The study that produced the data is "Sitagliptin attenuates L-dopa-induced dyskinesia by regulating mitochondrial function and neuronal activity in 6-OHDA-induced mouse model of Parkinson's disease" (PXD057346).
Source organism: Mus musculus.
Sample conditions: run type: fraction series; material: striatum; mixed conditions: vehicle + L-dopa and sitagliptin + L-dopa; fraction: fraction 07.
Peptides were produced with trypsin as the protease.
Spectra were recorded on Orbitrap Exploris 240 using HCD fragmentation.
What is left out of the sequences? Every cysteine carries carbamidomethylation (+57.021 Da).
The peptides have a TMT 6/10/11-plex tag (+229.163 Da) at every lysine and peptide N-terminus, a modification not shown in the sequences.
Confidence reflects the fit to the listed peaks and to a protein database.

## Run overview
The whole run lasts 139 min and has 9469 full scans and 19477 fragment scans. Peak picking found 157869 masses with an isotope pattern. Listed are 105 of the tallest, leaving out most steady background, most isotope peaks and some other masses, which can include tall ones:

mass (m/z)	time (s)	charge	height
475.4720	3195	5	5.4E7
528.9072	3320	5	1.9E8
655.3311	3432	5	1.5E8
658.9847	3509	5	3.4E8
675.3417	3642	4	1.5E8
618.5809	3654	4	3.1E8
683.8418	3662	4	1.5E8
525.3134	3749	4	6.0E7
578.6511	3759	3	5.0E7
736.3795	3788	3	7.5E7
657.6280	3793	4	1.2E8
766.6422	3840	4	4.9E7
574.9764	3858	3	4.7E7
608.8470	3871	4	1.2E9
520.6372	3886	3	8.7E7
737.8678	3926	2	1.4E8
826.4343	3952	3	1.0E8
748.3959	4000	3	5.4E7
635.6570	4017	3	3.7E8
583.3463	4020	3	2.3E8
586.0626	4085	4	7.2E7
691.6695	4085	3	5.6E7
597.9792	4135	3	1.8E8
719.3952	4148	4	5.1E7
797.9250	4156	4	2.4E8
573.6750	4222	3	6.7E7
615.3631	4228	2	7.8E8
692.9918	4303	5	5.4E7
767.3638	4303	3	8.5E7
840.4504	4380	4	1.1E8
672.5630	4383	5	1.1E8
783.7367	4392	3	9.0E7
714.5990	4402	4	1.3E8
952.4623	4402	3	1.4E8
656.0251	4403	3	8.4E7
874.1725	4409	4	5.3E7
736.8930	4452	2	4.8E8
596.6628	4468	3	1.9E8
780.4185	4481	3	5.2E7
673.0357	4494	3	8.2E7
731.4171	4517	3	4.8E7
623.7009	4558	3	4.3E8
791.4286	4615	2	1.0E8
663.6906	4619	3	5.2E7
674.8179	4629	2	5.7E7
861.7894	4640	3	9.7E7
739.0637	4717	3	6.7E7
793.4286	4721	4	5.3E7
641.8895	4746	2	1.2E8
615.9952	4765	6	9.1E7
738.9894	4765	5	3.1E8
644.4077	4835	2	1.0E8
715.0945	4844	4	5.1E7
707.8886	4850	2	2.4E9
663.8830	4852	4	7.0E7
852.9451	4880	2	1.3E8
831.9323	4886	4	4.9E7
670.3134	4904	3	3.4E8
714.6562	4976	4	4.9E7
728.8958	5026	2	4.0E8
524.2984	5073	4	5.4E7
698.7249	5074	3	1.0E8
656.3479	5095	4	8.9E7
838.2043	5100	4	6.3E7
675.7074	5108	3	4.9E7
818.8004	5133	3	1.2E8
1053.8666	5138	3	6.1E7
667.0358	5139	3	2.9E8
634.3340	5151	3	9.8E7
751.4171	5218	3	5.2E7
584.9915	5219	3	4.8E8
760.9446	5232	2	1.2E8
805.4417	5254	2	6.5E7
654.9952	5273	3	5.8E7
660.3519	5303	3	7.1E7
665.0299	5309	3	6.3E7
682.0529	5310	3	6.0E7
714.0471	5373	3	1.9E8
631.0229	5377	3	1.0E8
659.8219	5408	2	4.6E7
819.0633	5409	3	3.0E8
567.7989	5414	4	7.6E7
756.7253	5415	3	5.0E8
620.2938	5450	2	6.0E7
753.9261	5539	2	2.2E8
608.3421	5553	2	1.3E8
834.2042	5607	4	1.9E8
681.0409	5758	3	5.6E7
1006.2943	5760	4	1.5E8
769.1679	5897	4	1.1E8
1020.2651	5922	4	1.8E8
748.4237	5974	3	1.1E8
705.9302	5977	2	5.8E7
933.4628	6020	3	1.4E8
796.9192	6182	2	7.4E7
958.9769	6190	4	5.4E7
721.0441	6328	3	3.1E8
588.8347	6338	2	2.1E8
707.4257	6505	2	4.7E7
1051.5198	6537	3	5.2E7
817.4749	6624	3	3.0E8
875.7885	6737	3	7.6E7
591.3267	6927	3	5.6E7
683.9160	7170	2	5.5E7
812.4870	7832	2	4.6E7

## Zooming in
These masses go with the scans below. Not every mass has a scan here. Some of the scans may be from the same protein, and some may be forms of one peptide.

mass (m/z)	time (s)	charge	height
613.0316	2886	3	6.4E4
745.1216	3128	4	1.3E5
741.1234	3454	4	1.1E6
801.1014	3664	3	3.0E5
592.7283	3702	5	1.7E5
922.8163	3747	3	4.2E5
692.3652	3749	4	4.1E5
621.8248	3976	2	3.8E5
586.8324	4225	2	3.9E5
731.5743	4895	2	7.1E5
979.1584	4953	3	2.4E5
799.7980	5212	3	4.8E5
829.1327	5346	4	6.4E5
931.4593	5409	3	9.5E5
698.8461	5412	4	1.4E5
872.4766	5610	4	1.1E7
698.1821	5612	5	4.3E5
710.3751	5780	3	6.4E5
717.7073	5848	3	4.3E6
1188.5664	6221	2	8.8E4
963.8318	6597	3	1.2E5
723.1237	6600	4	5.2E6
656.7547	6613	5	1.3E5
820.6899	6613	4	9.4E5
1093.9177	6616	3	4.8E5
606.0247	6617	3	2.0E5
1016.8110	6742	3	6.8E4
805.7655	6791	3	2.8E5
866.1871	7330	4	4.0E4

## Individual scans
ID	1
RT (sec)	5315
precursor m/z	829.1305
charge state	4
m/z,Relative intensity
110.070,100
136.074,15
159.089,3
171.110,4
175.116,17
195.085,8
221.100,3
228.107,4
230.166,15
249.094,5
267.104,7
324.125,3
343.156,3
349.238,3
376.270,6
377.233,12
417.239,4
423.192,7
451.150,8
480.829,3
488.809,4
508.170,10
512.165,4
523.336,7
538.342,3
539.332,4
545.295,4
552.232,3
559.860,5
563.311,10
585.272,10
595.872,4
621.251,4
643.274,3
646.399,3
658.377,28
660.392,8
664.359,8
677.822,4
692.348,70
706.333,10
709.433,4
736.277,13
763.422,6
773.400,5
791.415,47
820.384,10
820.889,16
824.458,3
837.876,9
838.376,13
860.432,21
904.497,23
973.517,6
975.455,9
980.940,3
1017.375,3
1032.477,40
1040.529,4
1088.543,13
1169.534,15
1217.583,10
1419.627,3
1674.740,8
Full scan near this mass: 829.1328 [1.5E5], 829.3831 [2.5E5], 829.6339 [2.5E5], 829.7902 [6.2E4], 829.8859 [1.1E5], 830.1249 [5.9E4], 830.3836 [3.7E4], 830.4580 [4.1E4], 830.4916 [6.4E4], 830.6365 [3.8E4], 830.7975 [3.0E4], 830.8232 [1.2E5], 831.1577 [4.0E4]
Putative IDs: {"FWEVIGEEHGIDCAGSYCGTSALQLER": "90%"}
Peak assignments:
175.116 y1 +R
417.239 y3 +LE
545.295 y4 +Q
658.377 y5 +L
377.233 b1 +F
563.311 b2 +W
692.348 b3 +E
791.415 b4 +V
904.497 b5 +I
773.400 b4-H2O
349.238 a1
664.359 a3
763.422 a4
171.110 int. IG
195.085 int. HG
249.094 int. EH-H2O
267.104 int. EH
324.125 int. EHG
423.192 int. HGID
110.070 H immonium
136.074 Y immonium
159.089 W immonium
230.166 whole tag

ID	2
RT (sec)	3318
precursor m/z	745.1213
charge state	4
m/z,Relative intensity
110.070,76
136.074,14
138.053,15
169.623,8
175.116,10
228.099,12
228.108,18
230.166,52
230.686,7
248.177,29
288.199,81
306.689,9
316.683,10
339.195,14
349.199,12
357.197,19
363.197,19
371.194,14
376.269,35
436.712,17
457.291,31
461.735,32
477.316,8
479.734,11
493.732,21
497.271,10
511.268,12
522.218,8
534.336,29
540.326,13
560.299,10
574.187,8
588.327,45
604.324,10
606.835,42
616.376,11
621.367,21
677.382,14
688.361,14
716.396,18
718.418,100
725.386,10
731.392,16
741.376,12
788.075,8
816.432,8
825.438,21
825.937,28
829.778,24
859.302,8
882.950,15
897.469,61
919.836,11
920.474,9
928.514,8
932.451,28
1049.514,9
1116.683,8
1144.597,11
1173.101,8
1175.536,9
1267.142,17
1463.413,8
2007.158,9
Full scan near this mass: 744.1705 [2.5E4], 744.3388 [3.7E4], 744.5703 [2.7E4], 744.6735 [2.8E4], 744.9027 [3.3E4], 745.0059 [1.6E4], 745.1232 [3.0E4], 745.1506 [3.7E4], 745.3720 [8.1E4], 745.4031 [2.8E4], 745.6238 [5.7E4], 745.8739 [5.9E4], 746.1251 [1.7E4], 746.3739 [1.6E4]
Putative IDs: {"LNMHM[Oxidation]NVQN[Deamidated]GKWESDPSGTK": "90%"}
Peak assignments:
376.269 y1 +K
477.316 y2 +T
534.336 y3 +G
621.367 y4 +S
718.418 y5 +P
920.474 y7 +SD
1049.514 y8 +E
825.438 y11++ +GKW
882.950 y12++ +N[Deamidated]
457.291 b2 +LN
588.327 b3 +M
725.386 b4 +H
363.197 b4++
436.712 b5++ +M[Oxidation]
493.732 b6++ +N
110.070 H immonium
230.166 whole tag
825.937 y11++ iso1

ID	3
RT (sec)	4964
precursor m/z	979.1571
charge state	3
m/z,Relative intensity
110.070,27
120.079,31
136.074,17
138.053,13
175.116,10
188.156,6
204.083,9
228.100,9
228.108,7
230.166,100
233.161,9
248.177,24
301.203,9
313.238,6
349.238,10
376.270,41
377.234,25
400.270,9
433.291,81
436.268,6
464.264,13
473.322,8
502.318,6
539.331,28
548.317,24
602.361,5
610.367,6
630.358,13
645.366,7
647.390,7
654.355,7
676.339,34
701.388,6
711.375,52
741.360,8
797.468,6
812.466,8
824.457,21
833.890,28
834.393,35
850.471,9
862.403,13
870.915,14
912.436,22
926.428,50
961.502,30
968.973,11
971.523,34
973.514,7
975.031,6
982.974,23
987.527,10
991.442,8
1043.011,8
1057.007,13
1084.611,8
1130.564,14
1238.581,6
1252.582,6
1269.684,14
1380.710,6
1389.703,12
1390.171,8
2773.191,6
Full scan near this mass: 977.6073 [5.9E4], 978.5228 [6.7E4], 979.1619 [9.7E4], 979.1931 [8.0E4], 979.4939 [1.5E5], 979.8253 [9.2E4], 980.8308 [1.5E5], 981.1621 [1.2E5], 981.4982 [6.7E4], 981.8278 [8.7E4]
Putative IDs: {"FSPDGNRFATASADGQIFIYDGK": "99%"}
Peak assignments:
376.270 y1 +K
433.291 y2 +G
548.317 y3 +D
711.375 y4 +Y
824.457 y5 +I
971.523 y6 +F
1084.611 y7 +I
1269.684 y9 +GQ
1130.564 y19++
377.234 b1 +F
464.264 b2 +S
676.339 b4 +PD
833.890 b14++
862.403 b15++ +G
926.428 b16++ +Q
982.974 b17++ +I
349.238 a1
436.268 a2
120.079 F immonium
136.074 Y immonium
230.166 whole tag
834.393 b14++ iso1

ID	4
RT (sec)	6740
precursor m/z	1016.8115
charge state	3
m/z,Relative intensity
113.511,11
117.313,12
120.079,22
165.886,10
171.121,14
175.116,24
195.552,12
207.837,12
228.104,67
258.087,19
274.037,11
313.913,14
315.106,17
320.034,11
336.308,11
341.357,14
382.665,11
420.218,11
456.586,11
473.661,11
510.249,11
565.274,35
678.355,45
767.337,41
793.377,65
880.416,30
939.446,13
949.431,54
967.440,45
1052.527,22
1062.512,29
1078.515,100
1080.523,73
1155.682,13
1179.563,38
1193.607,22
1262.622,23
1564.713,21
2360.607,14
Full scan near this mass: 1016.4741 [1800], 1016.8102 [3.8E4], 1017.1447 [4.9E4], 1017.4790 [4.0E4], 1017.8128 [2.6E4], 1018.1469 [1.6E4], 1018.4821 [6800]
Putative IDs: {"YGDLDSSLISFGPCQTPTLGFCVER": "99%"}
Peak assignments:
175.116 y1 +R
767.337 y6
1078.515 y9 +PTL
1179.563 y10 +T
1564.713 y13 +PCQ
565.274 b3 +YGD
678.355 b4 +L
793.377 b5 +D
880.416 b6 +S
967.440 b7 +S
1080.523 b8 +L
1193.607 b9 +I
949.431 b7-H2O
1062.512 b8-H2O
1262.622 b10-H2O
939.446 a7
1052.527 a8
258.087 int. PC
315.106 int. GPC
120.079 F immonium

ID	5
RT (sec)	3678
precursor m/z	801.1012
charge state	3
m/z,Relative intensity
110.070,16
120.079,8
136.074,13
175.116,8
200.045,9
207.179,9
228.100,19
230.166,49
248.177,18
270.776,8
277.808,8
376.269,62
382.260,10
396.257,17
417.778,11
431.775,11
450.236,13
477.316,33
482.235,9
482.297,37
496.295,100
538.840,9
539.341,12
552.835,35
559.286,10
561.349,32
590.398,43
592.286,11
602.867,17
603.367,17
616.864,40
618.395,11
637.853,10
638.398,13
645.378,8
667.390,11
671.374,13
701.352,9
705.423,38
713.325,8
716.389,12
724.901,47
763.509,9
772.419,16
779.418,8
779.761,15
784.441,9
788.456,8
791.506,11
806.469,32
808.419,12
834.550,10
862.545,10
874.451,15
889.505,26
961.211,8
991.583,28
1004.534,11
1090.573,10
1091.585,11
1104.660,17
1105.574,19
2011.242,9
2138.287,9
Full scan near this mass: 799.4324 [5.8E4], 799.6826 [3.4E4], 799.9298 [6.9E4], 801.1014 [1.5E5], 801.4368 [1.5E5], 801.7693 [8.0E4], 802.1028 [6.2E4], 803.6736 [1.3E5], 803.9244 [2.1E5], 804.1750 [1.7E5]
Putative IDs: {"KGFAELQTDM[Oxidation]TDLTK": "99%"}
Peak assignments:
376.269 y1 +K
477.316 y2 +T
590.398 y3 +L
705.423 y4 +D
806.469 y5 +T
791.506 b3 +KGF
396.257 b3++
862.545 b4 +A
431.775 b4++
991.583 b5 +E
496.295 b5++
1104.660 b6 +L
552.835 b6++
616.864 b7++ +Q
667.390 b8++ +T
724.901 b9++ +D
788.456 y5-H2O
889.505 y6-CH4SO
1004.534 y7-CH4SO
1105.574 y8-CH4SO
716.389 b9-NH3++
763.509 a3
834.550 a4
120.079 F immonium
230.166 whole tag

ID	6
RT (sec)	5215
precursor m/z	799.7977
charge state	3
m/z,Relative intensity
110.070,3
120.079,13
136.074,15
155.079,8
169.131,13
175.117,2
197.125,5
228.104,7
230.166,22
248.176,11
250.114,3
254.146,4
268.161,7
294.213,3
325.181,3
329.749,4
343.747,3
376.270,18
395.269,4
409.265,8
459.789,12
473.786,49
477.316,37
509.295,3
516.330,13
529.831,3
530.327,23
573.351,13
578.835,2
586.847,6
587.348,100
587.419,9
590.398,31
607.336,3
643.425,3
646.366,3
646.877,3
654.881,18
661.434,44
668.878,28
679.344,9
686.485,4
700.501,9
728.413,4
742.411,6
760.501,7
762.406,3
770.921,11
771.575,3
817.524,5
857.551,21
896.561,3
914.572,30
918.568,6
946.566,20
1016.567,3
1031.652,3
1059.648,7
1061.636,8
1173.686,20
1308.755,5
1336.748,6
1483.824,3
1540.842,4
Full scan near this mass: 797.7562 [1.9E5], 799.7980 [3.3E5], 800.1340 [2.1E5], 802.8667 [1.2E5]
Putative IDs: {"KVMEINYFGPVALTK": "99%"}
Peak assignments:
376.270 y1 +K
477.316 y2 +T
590.398 y3 +L
661.434 y4 +A
760.501 y5 +V
857.551 y6 +P
914.572 y7 +G
1061.636 y8 +F
587.419 b1 +K
294.213 b1++
686.485 b2 +V
343.747 b2++
817.524 b3 +M
409.265 b3++
946.566 b4 +E
473.786 b4++
1059.648 b5 +I
530.327 b5++
1173.686 b6 +N
587.348 b6++
1336.748 b7 +Y
668.878 b7++
1483.824 b8 +F
742.411 b8++
1540.842 b9 +G
770.921 b9++
643.425 y4-H2O
896.561 y7-H2O
578.835 b6-NH3++
762.406 b9-NH3++
918.568 a4
1031.652 a5
1308.755 a7
155.079 int. GP
169.131 int. PV-CO
197.125 int. PV
254.146 int. GPV
268.161 int. PVA
325.181 int. GPVA
120.079 F immonium
136.074 Y immonium
230.166 whole tag

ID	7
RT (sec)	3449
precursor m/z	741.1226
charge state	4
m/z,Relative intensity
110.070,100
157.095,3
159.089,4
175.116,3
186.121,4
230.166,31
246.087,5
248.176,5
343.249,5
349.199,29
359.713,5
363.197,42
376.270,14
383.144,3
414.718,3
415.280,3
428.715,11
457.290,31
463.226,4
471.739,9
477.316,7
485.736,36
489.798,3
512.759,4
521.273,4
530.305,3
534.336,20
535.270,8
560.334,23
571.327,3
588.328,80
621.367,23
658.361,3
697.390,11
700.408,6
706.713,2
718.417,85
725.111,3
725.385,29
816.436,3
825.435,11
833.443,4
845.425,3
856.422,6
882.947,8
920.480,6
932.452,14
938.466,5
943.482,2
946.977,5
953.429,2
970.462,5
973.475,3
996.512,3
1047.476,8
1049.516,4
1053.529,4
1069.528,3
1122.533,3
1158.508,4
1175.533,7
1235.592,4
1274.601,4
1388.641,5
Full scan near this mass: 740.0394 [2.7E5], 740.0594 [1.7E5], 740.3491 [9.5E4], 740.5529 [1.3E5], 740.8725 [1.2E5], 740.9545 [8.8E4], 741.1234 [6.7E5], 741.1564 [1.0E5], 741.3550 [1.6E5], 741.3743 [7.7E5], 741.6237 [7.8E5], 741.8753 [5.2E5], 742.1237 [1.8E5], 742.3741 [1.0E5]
Against scan 2, the neutral mass is about 15.99 Da lighter. Recurring here: that scan's y2, y3, y4, y5, y7, y8, y11++ and y12++. Moved by the same mass, divided by the ion's charge: scan 2's b5++ to 428.715, b6++ to 485.736.
Putative IDs: {"LNMHMNVQN[Deamidated]GKWESDPSGTK": "98%"}
Peak assignments:
376.270 y1 +K
477.316 y2 +T
534.336 y3 +G
621.367 y4 +S
718.417 y5 +P
359.713 y5++
833.443 y6 +D
920.480 y7 +S
1049.516 y8 +E
1235.592 y9 +W
825.435 y11++ +GK
882.947 y12++ +N[Deamidated]
946.977 y13++ +Q
996.512 y14++ +V
1053.529 y15++ +N
343.249 b1 +L
457.290 b2 +N
588.328 b3 +M
725.385 b4 +H
363.197 b4++
856.422 b5 +M
428.715 b5++
970.462 b6 +N
485.736 b6++
1069.528 b7 +V
535.270 b7++
1122.533 b15++
700.408 y5-H2O
816.436 y11-H2O++
938.466 y13-NH3++
560.334 a3
697.390 a4
246.087 int. NM
383.144 int. NMH
415.280 int. GK
530.305 int. N[Deamidated]GK
658.361 int. QN[Deamidated]GK
110.070 H immonium
159.089 W immonium
230.166 whole tag

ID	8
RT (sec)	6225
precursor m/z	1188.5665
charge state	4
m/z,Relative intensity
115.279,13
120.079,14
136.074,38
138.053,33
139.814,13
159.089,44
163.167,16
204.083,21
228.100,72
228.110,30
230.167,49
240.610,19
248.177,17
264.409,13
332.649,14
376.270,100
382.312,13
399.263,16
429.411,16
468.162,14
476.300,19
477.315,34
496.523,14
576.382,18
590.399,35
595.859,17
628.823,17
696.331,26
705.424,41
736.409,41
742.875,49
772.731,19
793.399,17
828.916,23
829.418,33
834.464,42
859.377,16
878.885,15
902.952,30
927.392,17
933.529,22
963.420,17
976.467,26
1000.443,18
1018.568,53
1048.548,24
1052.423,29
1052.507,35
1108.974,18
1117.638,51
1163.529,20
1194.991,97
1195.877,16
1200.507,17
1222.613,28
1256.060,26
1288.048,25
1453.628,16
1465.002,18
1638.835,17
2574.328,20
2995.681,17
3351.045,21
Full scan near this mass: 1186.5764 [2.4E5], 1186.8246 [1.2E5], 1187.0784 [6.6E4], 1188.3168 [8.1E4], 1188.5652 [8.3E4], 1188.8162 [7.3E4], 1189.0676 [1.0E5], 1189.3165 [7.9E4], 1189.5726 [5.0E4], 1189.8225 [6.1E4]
Putative IDs: {"AFLERGHSELDTAFM[Oxidation]YCDGQSENILGGLGLGLGSGDCTVK as its M+2 isotope": "50%"}
Peak assignments:
376.270 y1 +K
576.382 y3 +TV
736.409 y4 +C
1052.507 y8
1222.613 y10 +GL
628.823 b9++
742.875 b11++ +LD
793.399 b12++ +T
828.916 b13++ +A
120.079 F immonium
136.074 Y immonium
230.167 whole tag
829.418 b13++ iso1

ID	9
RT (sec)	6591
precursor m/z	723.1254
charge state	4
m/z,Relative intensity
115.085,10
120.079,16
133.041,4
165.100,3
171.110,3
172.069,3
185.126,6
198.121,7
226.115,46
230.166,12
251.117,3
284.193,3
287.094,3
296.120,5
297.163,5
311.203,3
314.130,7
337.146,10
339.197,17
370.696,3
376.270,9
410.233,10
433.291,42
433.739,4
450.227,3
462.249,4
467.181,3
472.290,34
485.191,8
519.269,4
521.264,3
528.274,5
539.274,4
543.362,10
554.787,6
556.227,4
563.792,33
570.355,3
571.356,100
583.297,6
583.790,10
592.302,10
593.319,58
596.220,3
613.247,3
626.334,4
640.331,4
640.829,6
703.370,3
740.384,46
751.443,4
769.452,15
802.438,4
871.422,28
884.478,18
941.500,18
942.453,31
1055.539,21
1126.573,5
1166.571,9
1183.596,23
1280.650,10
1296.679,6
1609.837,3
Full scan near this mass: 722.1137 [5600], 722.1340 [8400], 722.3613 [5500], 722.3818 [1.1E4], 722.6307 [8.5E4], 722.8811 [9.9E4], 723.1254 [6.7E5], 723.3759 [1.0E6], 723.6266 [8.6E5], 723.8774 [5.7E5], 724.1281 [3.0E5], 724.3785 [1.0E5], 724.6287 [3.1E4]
Putative IDs: {"LEVPTDGNAGLLAEPQIAMFCGK": "99%"}
Peak assignments:
376.270 y1 +K
433.291 y2 +G
593.319 y3 +C
297.163 y3++
740.384 y4 +F
370.696 y4++
871.422 y5 +M
942.453 y6 +A
528.274 y7++ +I
592.302 y8++ +Q
1280.650 y9 +P
640.829 y9++
472.290 b2 +LE
571.356 b3 +V
769.452 b5 +PT
884.478 b6 +D
941.500 b7 +G
1055.539 b8 +N
1126.573 b9 +A
1183.596 b10 +G
1296.679 b11 +L
1609.837 b14 +LAE
583.790 y8-NH3++
751.443 b5-H2O
1166.571 b10-NH3
543.362 a3
171.110 int. GL
172.069 int. GN
185.126 int. LA
198.121 int. PQ-CO
226.115 int. PQ
284.193 int. GLL
287.094 int. DGN
296.120 int. PTD-H2O
314.130 int. PTD
339.197 int. PQI
410.233 int. PQIA
485.191 int. PTDGN
556.227 int. PTDGNA
120.079 F immonium
133.041 C(cam) immonium
230.166 whole tag

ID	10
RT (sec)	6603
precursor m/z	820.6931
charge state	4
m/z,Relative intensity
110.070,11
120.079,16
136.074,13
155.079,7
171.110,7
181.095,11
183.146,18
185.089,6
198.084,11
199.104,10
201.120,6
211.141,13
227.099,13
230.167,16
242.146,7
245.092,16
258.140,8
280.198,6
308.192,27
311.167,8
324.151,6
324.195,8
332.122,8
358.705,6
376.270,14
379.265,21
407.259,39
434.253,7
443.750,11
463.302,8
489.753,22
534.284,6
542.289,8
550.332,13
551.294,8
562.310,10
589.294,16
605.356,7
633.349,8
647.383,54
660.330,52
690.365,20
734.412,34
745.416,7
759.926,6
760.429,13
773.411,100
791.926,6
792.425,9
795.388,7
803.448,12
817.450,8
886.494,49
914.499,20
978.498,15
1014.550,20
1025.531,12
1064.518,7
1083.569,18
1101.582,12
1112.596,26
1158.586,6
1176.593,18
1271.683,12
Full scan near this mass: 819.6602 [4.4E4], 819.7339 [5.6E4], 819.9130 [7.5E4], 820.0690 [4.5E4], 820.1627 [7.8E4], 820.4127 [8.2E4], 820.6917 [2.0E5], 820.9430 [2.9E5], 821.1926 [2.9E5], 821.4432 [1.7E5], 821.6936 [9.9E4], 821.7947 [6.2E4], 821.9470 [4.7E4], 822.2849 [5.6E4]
Putative IDs: {"ETEALLQSIGISPEPPLVPTPM[Oxidation]SPSSK": "99%"}
Peak assignments:
376.270 y1 +K
463.302 y2 +S
550.332 y3 +S
647.383 y4 +P
324.195 y4++
734.412 y5 +S
978.498 y7 +PM[Oxidation]
489.753 y7++
1176.593 y9 +PT
791.926 y13++
589.294 b3 +ETE
660.330 b4 +A
773.411 b5 +L
886.494 b6 +L
1014.550 b7 +Q
1101.582 b8 +S
1271.683 b10 +IG
358.705 y5-H2O++
817.450 y6-CH4SO
914.499 y7-CH4SO
1112.596 y9-CH4SO
1158.586 y9-H2O
759.926 y13-CH4SO++
1083.569 b8-H2O
745.416 a5
171.110 int. IG
181.095 int. PT-H2O
183.146 int. PL-CO
185.089 int. SP
199.104 int. PT
201.120 int. SI
211.141 int. PL
227.099 int. PE
242.146 int. LQ
245.092 int. PM[Oxidation]
258.140 int. SIG
308.192 int. PPL
324.151 int. PEP
332.122 int. PM[Oxidation]S
407.259 int. PPLV
534.284 int. PEPPL
605.356 int. PPLVPT
633.349 int. PEPPLV
230.167 whole tag
792.425 y13++ iso1

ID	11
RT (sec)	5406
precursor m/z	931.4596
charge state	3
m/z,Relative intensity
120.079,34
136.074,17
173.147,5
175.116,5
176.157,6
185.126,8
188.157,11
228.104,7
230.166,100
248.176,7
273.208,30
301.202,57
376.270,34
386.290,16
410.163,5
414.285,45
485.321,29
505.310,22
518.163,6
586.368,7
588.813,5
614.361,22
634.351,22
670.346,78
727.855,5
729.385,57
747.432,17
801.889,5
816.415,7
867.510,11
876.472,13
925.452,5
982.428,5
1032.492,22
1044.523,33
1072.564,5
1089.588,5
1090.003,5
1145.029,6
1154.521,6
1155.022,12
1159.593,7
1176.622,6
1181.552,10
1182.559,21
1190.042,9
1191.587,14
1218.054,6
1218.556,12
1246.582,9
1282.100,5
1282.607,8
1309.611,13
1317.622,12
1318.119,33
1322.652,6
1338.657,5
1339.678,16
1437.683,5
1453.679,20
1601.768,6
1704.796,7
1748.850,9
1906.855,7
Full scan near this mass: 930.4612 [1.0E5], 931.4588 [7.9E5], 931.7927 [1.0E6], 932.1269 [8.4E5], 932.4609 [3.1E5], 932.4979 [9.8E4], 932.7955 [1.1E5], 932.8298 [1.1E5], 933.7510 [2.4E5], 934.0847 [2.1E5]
Putative IDs: {"ALAEDSDIFFDYSGRELEEK": "99%"}
Peak assignments:
376.270 y1 +K
505.310 y2 +E
634.351 y3 +E
747.432 y4 +L
876.472 y5 +E
1089.588 y7 +GR
1176.622 y8 +S
588.813 y8++
1339.678 y9 +Y
670.346 y9++
727.855 y10++ +D
1601.768 y11 +F
1748.850 y12 +F
1032.492 y15++ +SDI
1090.003 y16++ +D
1154.521 y17++ +E
1190.042 y18++ +A
1246.582 y19++ +L
301.202 b1 +A
414.285 b2 +L
485.321 b3 +A
614.361 b4 +E
729.385 b5 +D
816.415 b6 +S
1044.523 b8 +DI
1191.587 b9 +F
1338.657 b10 +F
1453.679 b11 +D
1072.564 y7-NH3
1159.593 y8-NH3
1322.652 y9-NH3
1437.683 y10-NH3
273.208 a1
386.290 a2
586.368 a4
925.452 p-H2O+++
185.126 int. LA
410.163 int. FFD
120.079 F immonium
136.074 Y immonium
230.166 whole tag
1155.022 y17++ iso1

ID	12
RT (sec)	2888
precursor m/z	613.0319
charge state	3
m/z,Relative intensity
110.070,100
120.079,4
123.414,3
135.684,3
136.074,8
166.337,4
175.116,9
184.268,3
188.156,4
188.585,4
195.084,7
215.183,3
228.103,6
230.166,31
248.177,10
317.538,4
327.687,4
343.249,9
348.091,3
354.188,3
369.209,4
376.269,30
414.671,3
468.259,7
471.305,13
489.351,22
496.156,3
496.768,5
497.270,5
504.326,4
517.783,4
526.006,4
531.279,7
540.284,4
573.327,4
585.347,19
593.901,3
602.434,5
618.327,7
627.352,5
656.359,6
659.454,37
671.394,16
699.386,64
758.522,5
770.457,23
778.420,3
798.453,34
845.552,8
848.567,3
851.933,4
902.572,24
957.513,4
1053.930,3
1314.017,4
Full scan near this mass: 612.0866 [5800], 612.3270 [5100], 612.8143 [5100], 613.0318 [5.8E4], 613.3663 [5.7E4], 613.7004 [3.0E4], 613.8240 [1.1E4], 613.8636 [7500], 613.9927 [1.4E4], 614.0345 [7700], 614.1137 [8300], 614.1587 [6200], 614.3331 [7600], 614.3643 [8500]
Putative IDs: {"LQNNVHGSVGIIK": "99%"}
Peak assignments:
376.269 y1 +K
489.351 y2 +I
602.434 y3 +I
659.454 y4 +G
758.522 y5 +V
845.552 y6 +S
902.572 y7 +G
343.249 b1 +L
471.305 b2 +Q
585.347 b3 +N
699.386 b4 +N
798.453 b5 +V
468.259 b6++ +H
496.768 b7++ +G
540.284 b8++ +S
618.327 b10++ +VG
531.279 b8-H2O++
671.394 a4
770.457 a5
195.084 int. HG
110.070 H immonium
230.166 whole tag
497.270 b7++ iso1

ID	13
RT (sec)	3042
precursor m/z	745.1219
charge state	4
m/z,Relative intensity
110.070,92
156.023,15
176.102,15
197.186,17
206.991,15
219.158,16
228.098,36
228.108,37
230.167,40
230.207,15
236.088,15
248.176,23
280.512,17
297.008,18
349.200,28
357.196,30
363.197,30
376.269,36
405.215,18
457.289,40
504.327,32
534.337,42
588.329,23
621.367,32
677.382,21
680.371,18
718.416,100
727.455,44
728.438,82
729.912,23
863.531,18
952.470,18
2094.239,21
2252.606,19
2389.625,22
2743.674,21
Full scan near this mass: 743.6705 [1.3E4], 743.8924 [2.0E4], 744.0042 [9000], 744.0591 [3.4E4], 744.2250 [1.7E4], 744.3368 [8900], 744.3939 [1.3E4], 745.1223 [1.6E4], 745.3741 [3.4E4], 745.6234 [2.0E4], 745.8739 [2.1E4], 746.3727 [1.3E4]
The same precursor as scan 2, but 5 min earlier. The peaks in common include that scan's b2, b3, b4++, y1, y3, y4 and y5.
Putative IDs: {"LNMHM[Oxidation]NVQN[Deamidated]GKWESDPSGTK": "70%", "LNMHM[Oxidation]N[Deamidated]VQNGKWESDPSGTK": "15%"}
Peak assignments, taking the likeliest candidate:
376.269 y1 +K
534.337 y3 +GT
621.367 y4 +S
718.416 y5 +P
457.289 b2 +LN
588.329 b3 +M
363.197 b4++ +H
110.070 H immonium
230.167 whole tag

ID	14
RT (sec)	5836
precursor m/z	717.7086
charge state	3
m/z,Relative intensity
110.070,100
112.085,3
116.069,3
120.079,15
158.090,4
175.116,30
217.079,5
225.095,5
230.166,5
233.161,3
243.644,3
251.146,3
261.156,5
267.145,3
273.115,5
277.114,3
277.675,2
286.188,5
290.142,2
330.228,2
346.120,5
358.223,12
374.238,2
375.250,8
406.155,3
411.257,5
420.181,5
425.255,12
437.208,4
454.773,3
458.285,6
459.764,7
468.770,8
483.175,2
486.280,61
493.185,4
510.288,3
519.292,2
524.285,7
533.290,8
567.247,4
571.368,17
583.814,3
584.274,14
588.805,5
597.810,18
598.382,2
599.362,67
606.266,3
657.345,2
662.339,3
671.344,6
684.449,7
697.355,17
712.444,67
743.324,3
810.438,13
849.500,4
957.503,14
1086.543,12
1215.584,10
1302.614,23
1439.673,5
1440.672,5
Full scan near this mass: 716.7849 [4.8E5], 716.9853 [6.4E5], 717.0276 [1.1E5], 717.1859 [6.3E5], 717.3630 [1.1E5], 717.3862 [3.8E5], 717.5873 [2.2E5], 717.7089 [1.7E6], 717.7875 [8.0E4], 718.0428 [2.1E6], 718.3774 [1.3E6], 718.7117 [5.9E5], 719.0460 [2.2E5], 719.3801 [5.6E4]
Putative IDs: {"QQILHSEEFLIFFDR": "99%"}
Peak assignments:
175.116 y1 +R
290.142 y2 +D
437.208 y3 +F
584.274 y4 +F
697.355 y5 +I
810.438 y6 +L
957.503 y7 +F
1086.543 y8 +E
1215.584 y9 +E
1302.614 y10 +S
1439.673 y11 +H
358.223 b1 +Q
486.280 b2 +Q
599.362 b3 +I
712.444 b4 +L
849.500 b5 +H
425.255 b5++
468.770 b6++ +S
533.290 b7++ +E
597.810 b8++ +E
671.344 b9++ +F
158.090 y1-NH3
273.115 y2-NH3
420.181 y3-NH3
567.247 y4-NH3
459.764 b6-H2O++
524.285 b7-H2O++
588.805 b8-H2O++
662.339 b9-H2O++
330.228 a1
458.285 a2
571.368 a3
684.449 a4
217.079 int. SE
225.095 int. HS
233.161 int. FL-CO
251.146 int. LH
261.156 int. FL
277.114 int. EF
346.120 int. SEE
374.238 int. FLI
406.155 int. EEF
483.175 int. HSEE
493.185 int. SEEF
110.070 H immonium
112.085 R-NH3 immonium
120.079 F immonium
230.166 whole tag
1440.672 y11 iso1

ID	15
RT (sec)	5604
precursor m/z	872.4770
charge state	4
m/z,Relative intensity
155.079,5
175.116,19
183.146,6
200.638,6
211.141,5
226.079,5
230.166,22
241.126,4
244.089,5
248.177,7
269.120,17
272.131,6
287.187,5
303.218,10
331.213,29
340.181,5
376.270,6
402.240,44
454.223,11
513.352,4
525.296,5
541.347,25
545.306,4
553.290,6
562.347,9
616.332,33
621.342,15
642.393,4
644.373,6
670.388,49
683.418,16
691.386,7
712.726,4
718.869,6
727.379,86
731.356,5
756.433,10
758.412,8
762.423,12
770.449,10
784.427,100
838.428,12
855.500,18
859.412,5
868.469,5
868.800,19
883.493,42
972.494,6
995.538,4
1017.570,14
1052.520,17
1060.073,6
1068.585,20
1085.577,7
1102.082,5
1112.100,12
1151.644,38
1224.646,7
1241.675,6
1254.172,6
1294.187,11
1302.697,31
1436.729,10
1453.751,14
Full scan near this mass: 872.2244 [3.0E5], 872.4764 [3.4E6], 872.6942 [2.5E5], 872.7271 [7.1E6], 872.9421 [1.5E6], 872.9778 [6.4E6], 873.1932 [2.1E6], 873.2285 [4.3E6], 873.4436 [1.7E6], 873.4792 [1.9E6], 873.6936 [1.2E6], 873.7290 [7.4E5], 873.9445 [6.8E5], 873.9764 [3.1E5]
Putative IDs: {"TPLENVPGNLSPIKDPDRLLQDVDINR": "99%"}
Peak assignments:
175.116 y1 +R
402.240 y3 +IN
616.332 y5 +VD
731.356 y6 +D
859.412 y7 +Q
972.494 y8 +L
1085.577 y9 +L
1241.675 y10 +R
621.342 y10++
1453.751 y12 +PD
727.379 y12++
1068.585 y16++
712.726 y16+++
1112.100 y17++ +S
1254.172 y20++ +GNL
1302.697 y21++ +P
868.800 y21+++
331.213 b1 +T
541.347 b3 +PL
670.388 b4 +E
784.427 b5 +N
883.493 b6 +V
1017.570 b15++
272.131 y2-NH3
1224.646 y10-NH3
1436.729 y12-NH3
718.869 y12-NH3++
1060.073 y16-NH3++
1294.187 y21-NH3++
303.218 a1
513.352 a3
642.393 a4
756.433 a5
855.500 a6
155.079 int. PG
183.146 int. PL-CO
211.141 int. PL
226.079 int. EN-H2O
244.089 int. EN
269.120 int. PGN
340.181 int. PLE
454.223 int. PLEN
553.290 int. PLENV
683.418 int. PIKD
230.166 whole tag

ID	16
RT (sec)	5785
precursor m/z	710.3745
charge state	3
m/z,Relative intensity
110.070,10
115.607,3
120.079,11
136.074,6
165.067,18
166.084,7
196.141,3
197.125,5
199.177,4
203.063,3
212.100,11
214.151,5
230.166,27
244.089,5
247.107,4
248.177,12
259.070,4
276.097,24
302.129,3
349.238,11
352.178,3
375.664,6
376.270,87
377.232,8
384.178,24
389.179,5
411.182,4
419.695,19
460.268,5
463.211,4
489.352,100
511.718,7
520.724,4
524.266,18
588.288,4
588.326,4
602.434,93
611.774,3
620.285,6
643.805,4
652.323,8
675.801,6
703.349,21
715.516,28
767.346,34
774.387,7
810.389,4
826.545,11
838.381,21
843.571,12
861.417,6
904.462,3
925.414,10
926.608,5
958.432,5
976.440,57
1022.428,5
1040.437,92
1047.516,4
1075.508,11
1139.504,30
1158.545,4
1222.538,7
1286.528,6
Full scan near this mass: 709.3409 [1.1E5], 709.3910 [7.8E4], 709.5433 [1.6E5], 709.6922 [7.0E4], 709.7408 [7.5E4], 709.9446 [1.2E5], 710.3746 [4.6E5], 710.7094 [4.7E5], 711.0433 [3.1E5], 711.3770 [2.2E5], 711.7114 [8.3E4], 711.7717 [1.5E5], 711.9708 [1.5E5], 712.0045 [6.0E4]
Putative IDs: {"FM[Oxidation]QDASDVM[Oxidation]QLLLK": "99%"}
Peak assignments:
376.270 y1 +K
489.352 y2 +L
602.434 y3 +L
715.516 y4 +L
843.571 y5 +Q
377.232 b1 +F
524.266 b2 +M[Oxidation]
652.323 b3 +Q
767.346 b4 +D
838.381 b5 +A
925.414 b6 +S
1040.437 b7 +D
1139.504 b8 +V
1286.528 b9 +M[Oxidation]
826.545 y5-NH3
926.608 y6-CH4SO
460.268 b2-CH4SO
588.326 b3-CH4SO
703.349 b4-CH4SO
774.387 b5-CH4SO
861.417 b6-CH4SO
976.440 b7-CH4SO
1022.428 b7-H2O
1075.508 b8-CH4SO
1222.538 b9-CH4SO
349.238 a1
810.389 a5
203.063 int. SD
244.089 int. QD
247.107 int. VM[Oxidation]
276.097 int. M[Oxidation]Q
302.129 int. SDV
389.179 int. M[Oxidation]QL
120.079 F immonium
230.166 whole tag

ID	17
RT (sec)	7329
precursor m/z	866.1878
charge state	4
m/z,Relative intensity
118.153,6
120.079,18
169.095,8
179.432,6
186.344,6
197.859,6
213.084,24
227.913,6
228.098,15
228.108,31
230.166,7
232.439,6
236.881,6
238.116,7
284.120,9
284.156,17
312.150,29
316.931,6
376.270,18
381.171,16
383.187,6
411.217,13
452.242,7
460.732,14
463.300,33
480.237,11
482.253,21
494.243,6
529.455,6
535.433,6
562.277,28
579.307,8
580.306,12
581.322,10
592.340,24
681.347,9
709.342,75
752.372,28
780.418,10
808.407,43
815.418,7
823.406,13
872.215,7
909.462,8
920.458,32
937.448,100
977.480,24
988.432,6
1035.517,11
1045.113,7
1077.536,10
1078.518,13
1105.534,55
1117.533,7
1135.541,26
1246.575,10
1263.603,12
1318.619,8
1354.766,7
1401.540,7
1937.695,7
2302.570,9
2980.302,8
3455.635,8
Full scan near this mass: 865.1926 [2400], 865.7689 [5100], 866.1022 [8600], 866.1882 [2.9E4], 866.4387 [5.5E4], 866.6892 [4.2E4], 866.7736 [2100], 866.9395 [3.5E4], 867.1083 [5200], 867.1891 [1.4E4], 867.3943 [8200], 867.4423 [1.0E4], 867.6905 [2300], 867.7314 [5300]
Putative IDs: {"TACFVEPAPDVVAVLDSVVQGTGPACESK": "99%"}
Peak assignments:
376.270 y1 +K
463.300 y2 +S
592.340 y3 +E
752.372 y4 +C
823.406 y5 +A
920.458 y6 +P
460.732 y6++
977.480 y7 +G
1078.518 y8 +T
1135.541 y9 +G
1263.603 y10 +Q
562.277 b3 +TAC
709.342 b4 +F
808.407 b5 +V
937.448 b6 +E
1105.534 b8 +PA
480.237 y7-H2O++
1117.533 y9-H2O
1246.575 y10-NH3
681.347 a4
780.418 a5
1077.536 a8
169.095 int. PA
213.084 int. PD
284.120 int. APD
312.150 int. PDV
381.171 int. PAPD
383.187 int. APDV
411.217 int. PDVV
482.253 int. PDVVA
579.307 int. PAPDVV
581.322 int. PDVVAV
120.079 F immonium
230.166 whole tag

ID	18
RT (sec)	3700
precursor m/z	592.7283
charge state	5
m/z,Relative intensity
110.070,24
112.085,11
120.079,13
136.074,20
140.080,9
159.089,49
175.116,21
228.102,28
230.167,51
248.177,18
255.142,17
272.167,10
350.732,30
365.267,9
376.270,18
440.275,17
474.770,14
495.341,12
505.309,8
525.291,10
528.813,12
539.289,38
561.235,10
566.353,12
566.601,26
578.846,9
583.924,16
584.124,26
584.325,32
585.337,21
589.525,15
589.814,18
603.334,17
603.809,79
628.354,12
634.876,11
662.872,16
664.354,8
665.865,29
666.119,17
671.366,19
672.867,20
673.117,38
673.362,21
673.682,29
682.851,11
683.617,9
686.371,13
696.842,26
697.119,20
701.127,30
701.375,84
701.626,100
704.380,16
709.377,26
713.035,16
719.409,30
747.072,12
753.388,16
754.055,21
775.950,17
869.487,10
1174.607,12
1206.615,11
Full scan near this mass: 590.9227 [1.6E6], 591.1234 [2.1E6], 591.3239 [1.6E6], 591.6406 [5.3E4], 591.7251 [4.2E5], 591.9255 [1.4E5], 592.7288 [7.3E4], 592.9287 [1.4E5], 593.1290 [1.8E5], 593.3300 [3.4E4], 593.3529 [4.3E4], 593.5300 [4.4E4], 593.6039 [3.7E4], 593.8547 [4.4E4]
Putative IDs: {"ARYTLNEEWLLRENIEAKPR": "99%"}
Peak assignments:
175.116 y1 +R
272.167 y2 +P
350.732 y4++ +AK
528.813 y7++ +NIE
585.337 y12+++
628.354 y13+++ +E
671.366 y14+++ +E
709.377 y15+++ +N
747.072 y16+++ +L
474.770 b6++
539.289 b7++ +E
1206.615 b8 +E
603.809 b8++
696.842 b9++ +W
753.388 b10++ +L
754.055 b16+++
255.142 y2-NH3
584.325 y8-H2O++
662.872 y9-NH3++
719.409 y10-NH3++
775.950 y11-NH3++
440.275 b2-NH3
603.334 b3-NH3
704.380 b4-NH3
112.085 R-NH3 immonium
136.074 Y immonium
159.089 W immonium
230.167 whole tag

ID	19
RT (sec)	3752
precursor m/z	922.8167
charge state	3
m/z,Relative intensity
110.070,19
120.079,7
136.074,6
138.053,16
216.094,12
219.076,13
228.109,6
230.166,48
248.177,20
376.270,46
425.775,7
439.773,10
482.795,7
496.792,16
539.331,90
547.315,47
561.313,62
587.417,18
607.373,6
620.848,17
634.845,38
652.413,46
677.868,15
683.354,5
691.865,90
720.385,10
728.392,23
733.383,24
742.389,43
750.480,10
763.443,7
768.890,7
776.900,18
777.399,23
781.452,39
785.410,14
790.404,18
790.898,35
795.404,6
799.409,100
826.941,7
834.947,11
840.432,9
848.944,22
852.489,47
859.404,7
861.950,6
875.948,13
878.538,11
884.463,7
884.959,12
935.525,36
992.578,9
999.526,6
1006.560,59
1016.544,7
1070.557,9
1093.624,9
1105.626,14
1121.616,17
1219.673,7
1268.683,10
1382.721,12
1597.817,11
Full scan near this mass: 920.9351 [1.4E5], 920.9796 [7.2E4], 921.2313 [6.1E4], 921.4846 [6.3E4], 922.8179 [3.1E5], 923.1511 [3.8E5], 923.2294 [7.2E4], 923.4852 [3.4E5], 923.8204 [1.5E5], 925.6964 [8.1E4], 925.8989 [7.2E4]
Putative IDs: {"KYQNEFNTNVAM[Oxidation]AEIYK": "99%"}
Peak assignments:
376.270 y1 +K
539.331 y2 +Y
652.413 y3 +I
781.452 y4 +E
852.489 y5 +A
999.526 y6 +M[Oxidation]
1070.557 y7 +A
587.417 b1 +K
750.480 b2 +Y
878.538 b3 +Q
439.773 b3++
992.578 b4 +N
496.792 b4++
1121.616 b5 +E
561.313 b5++
1268.683 b6 +F
634.845 b6++
1382.721 b7 +N
691.865 b7++
742.389 b8++ +T
1597.817 b9 +N
799.409 b9++
848.944 b10++ +V
884.463 b11++ +A
763.443 y4-H2O
935.525 y6-CH4SO
1006.560 y7-CH4SO
1105.626 y8-CH4SO
1219.673 y9-CH4SO
683.354 b7-NH3++
733.383 b8-H2O++
790.404 b9-H2O++
790.898 b9-NH3++
840.432 b10-NH3++
875.948 b11-NH3++
1093.624 a5
216.094 int. NT
219.076 int. AM[Oxidation]
120.079 F immonium
136.074 Y immonium
230.166 whole tag
884.959 b11++ iso1

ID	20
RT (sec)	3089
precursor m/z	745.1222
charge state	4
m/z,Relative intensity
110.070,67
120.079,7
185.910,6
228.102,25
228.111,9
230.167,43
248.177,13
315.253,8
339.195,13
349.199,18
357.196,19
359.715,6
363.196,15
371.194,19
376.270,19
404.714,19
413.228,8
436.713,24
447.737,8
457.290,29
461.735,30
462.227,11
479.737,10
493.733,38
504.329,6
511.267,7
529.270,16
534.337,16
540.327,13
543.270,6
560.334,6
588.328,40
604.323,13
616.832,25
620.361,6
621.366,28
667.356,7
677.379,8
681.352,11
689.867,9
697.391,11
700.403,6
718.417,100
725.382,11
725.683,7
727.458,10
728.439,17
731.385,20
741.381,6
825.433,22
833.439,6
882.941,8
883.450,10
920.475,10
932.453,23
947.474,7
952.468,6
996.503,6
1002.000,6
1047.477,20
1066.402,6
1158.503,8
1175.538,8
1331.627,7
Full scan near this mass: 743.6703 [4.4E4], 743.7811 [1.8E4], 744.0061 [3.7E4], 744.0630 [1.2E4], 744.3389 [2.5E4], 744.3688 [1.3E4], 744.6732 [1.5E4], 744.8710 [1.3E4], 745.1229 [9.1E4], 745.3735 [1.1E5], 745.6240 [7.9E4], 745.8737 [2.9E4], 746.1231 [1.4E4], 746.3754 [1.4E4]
Same precursor as scan 2, but 4 min earlier. A modification may sit on another residue here, which would move the fragments between the two sites. The peaks in common include that scan's b6++, y1, y3, y4, y5, y7, y11++ and y12++.
Putative IDs: {"LNM[Oxidation]HMNVQN[Deamidated]GKWESDPSGTK": "90%"}
Peak assignments:
376.270 y1 +K
534.337 y3 +GT
621.366 y4 +S
718.417 y5 +P
359.715 y5++
833.439 y6 +D
920.475 y7 +S
825.433 y11++
882.941 y12++ +N[Deamidated]
996.503 y14++ +VQ
457.290 b2 +LN
604.323 b3 +M[Oxidation]
741.381 b4 +H
371.194 b4++
436.713 b5++ +M
493.733 b6++ +N
543.270 b7++ +V
700.403 y5-H2O
540.327 b3-CH4SO
677.379 b4-CH4SO
315.253 a1
110.070 H immonium
230.167 whole tag
883.450 y12++ iso1

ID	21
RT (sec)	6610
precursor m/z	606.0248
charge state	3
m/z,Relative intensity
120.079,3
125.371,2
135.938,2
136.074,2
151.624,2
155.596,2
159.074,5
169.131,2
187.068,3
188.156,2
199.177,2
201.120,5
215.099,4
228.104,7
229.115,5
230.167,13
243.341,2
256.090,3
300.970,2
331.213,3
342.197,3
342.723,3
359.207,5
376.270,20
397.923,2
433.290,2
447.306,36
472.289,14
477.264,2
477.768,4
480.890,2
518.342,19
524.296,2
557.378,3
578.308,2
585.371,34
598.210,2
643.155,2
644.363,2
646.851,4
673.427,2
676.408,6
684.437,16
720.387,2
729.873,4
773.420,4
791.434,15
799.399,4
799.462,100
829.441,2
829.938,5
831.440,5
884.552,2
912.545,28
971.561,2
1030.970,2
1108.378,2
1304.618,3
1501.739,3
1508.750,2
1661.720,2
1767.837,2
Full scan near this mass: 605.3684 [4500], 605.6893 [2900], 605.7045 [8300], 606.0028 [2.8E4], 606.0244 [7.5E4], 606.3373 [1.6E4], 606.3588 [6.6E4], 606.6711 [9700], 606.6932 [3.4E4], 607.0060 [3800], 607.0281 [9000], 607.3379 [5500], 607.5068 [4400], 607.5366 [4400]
Putative IDs: {"ELLVDLIDASAAK": "99%"}
Peak assignments:
376.270 y1 +K
447.306 y2 +A
518.342 y3 +A
676.408 y5 +AS
791.434 y6 +D
359.207 b1 +E
472.289 b2 +L
585.371 b3 +L
684.437 b4 +V
799.462 b5 +D
912.545 b6 +L
773.420 y6-H2O
331.213 a1
557.378 a3
884.552 a6
159.074 int. AS
187.068 int. DA
201.120 int. DL-CO
215.099 int. VD
229.115 int. DL
342.197 int. DLI
230.167 whole tag

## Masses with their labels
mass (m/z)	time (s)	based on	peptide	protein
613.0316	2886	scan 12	LQNNVHGSVGIIK	Nbea
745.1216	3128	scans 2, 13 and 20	LNMHM[Oxidation]NVQN[Deamidated]GKWESDPSGTK	App
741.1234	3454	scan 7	LNMHMNVQN[Deamidated]GKWESDPSGTK	App
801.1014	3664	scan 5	KGFAELQTDM[Oxidation]TDLTK	Plxnd1
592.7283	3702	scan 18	ARYTLNEEWLLRENIEAKPR	Plxnd1
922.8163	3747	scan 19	KYQNEFNTNVAM[Oxidation]AEIYK	Plxnd1
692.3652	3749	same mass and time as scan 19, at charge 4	KYQNEFNTNVAM[Oxidation]AEIYK	Plxnd1
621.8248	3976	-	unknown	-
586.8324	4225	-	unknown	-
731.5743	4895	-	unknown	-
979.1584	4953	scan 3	FSPDGNRFATASADGQIFIYDGK	Wdr1
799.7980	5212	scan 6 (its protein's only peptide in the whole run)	KVMEINYFGPVALTK	Dhrs7b (rests on one peptide)
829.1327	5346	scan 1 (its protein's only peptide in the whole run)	FWEVIGEEHGIDCAGSYCGTSALQLER	Tubb1 (rests on one peptide)
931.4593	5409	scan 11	ALAEDSDIFFDYSGRELEEK	Dync1i1
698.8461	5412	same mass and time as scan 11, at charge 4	ALAEDSDIFFDYSGRELEEK	Dync1i1
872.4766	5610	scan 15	TPLENVPGNLSPIKDPDRLLQDVDINR	Nbea
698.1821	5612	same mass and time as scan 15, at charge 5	TPLENVPGNLSPIKDPDRLLQDVDINR	Nbea
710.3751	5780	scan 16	FM[Oxidation]QDASDVM[Oxidation]QLLLK	Ipo5
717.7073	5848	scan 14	QQILHSEEFLIFFDR	Dync1i1
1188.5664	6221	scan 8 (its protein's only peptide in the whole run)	AFLERGHSELDTAFM[Oxidation]YCDGQSENILGGLGLGLGSGDCTVK as its M+2 isotope (uncertain)	Akr7a2, if the peptide is right (rests on one peptide)
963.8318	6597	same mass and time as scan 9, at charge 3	LEVPTDGNAGLLAEPQIAMFCGK	App
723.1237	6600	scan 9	LEVPTDGNAGLLAEPQIAMFCGK	App
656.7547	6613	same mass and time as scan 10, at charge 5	ETEALLQSIGISPEPPLVPTPM[Oxidation]SPSSK	Dync1i1
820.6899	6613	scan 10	ETEALLQSIGISPEPPLVPTPM[Oxidation]SPSSK	Dync1i1
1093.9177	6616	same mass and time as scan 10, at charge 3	ETEALLQSIGISPEPPLVPTPM[Oxidation]SPSSK	Dync1i1
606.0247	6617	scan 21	ELLVDLIDASAAK	Plxnd1
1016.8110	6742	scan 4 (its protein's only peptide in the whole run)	YGDLDSSLISFGPCQTPTLGFCVER	Top3b (rests on one peptide)
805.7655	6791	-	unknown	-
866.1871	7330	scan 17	TACFVEPAPDVVAVLDSVVQGTGPACESK	Plxnd1

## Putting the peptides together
- Scans 2, 7, 9, 13 and 20: 2 peptides of Amyloid-beta precursor protein (App, P12023). These scans cover residues 18-60 of its 770 residues.
- Scans 5, 17, 18, 19 and 21: 5 peptides of Plexin-D1 (Plxnd1, Q3UH93). These scans cover residues 407-435, 1324-1338, 1465-1477, 1537-1556 and 1863-1879 of its 1925 residues.
- Scans 10, 11 and 14: 3 peptides of Cytoplasmic dynein 1 intermediate chain 1 (Dync1i1, O88485). These scans cover residues 58-84, 205-219 and 227-246 of its 628 residues.
- Scans 12 and 15: 2 peptides of Neurobeachin (Nbea, Q9EPN1). These scans cover residues 1097-1109 and 1509-1535 of its 2936 residues.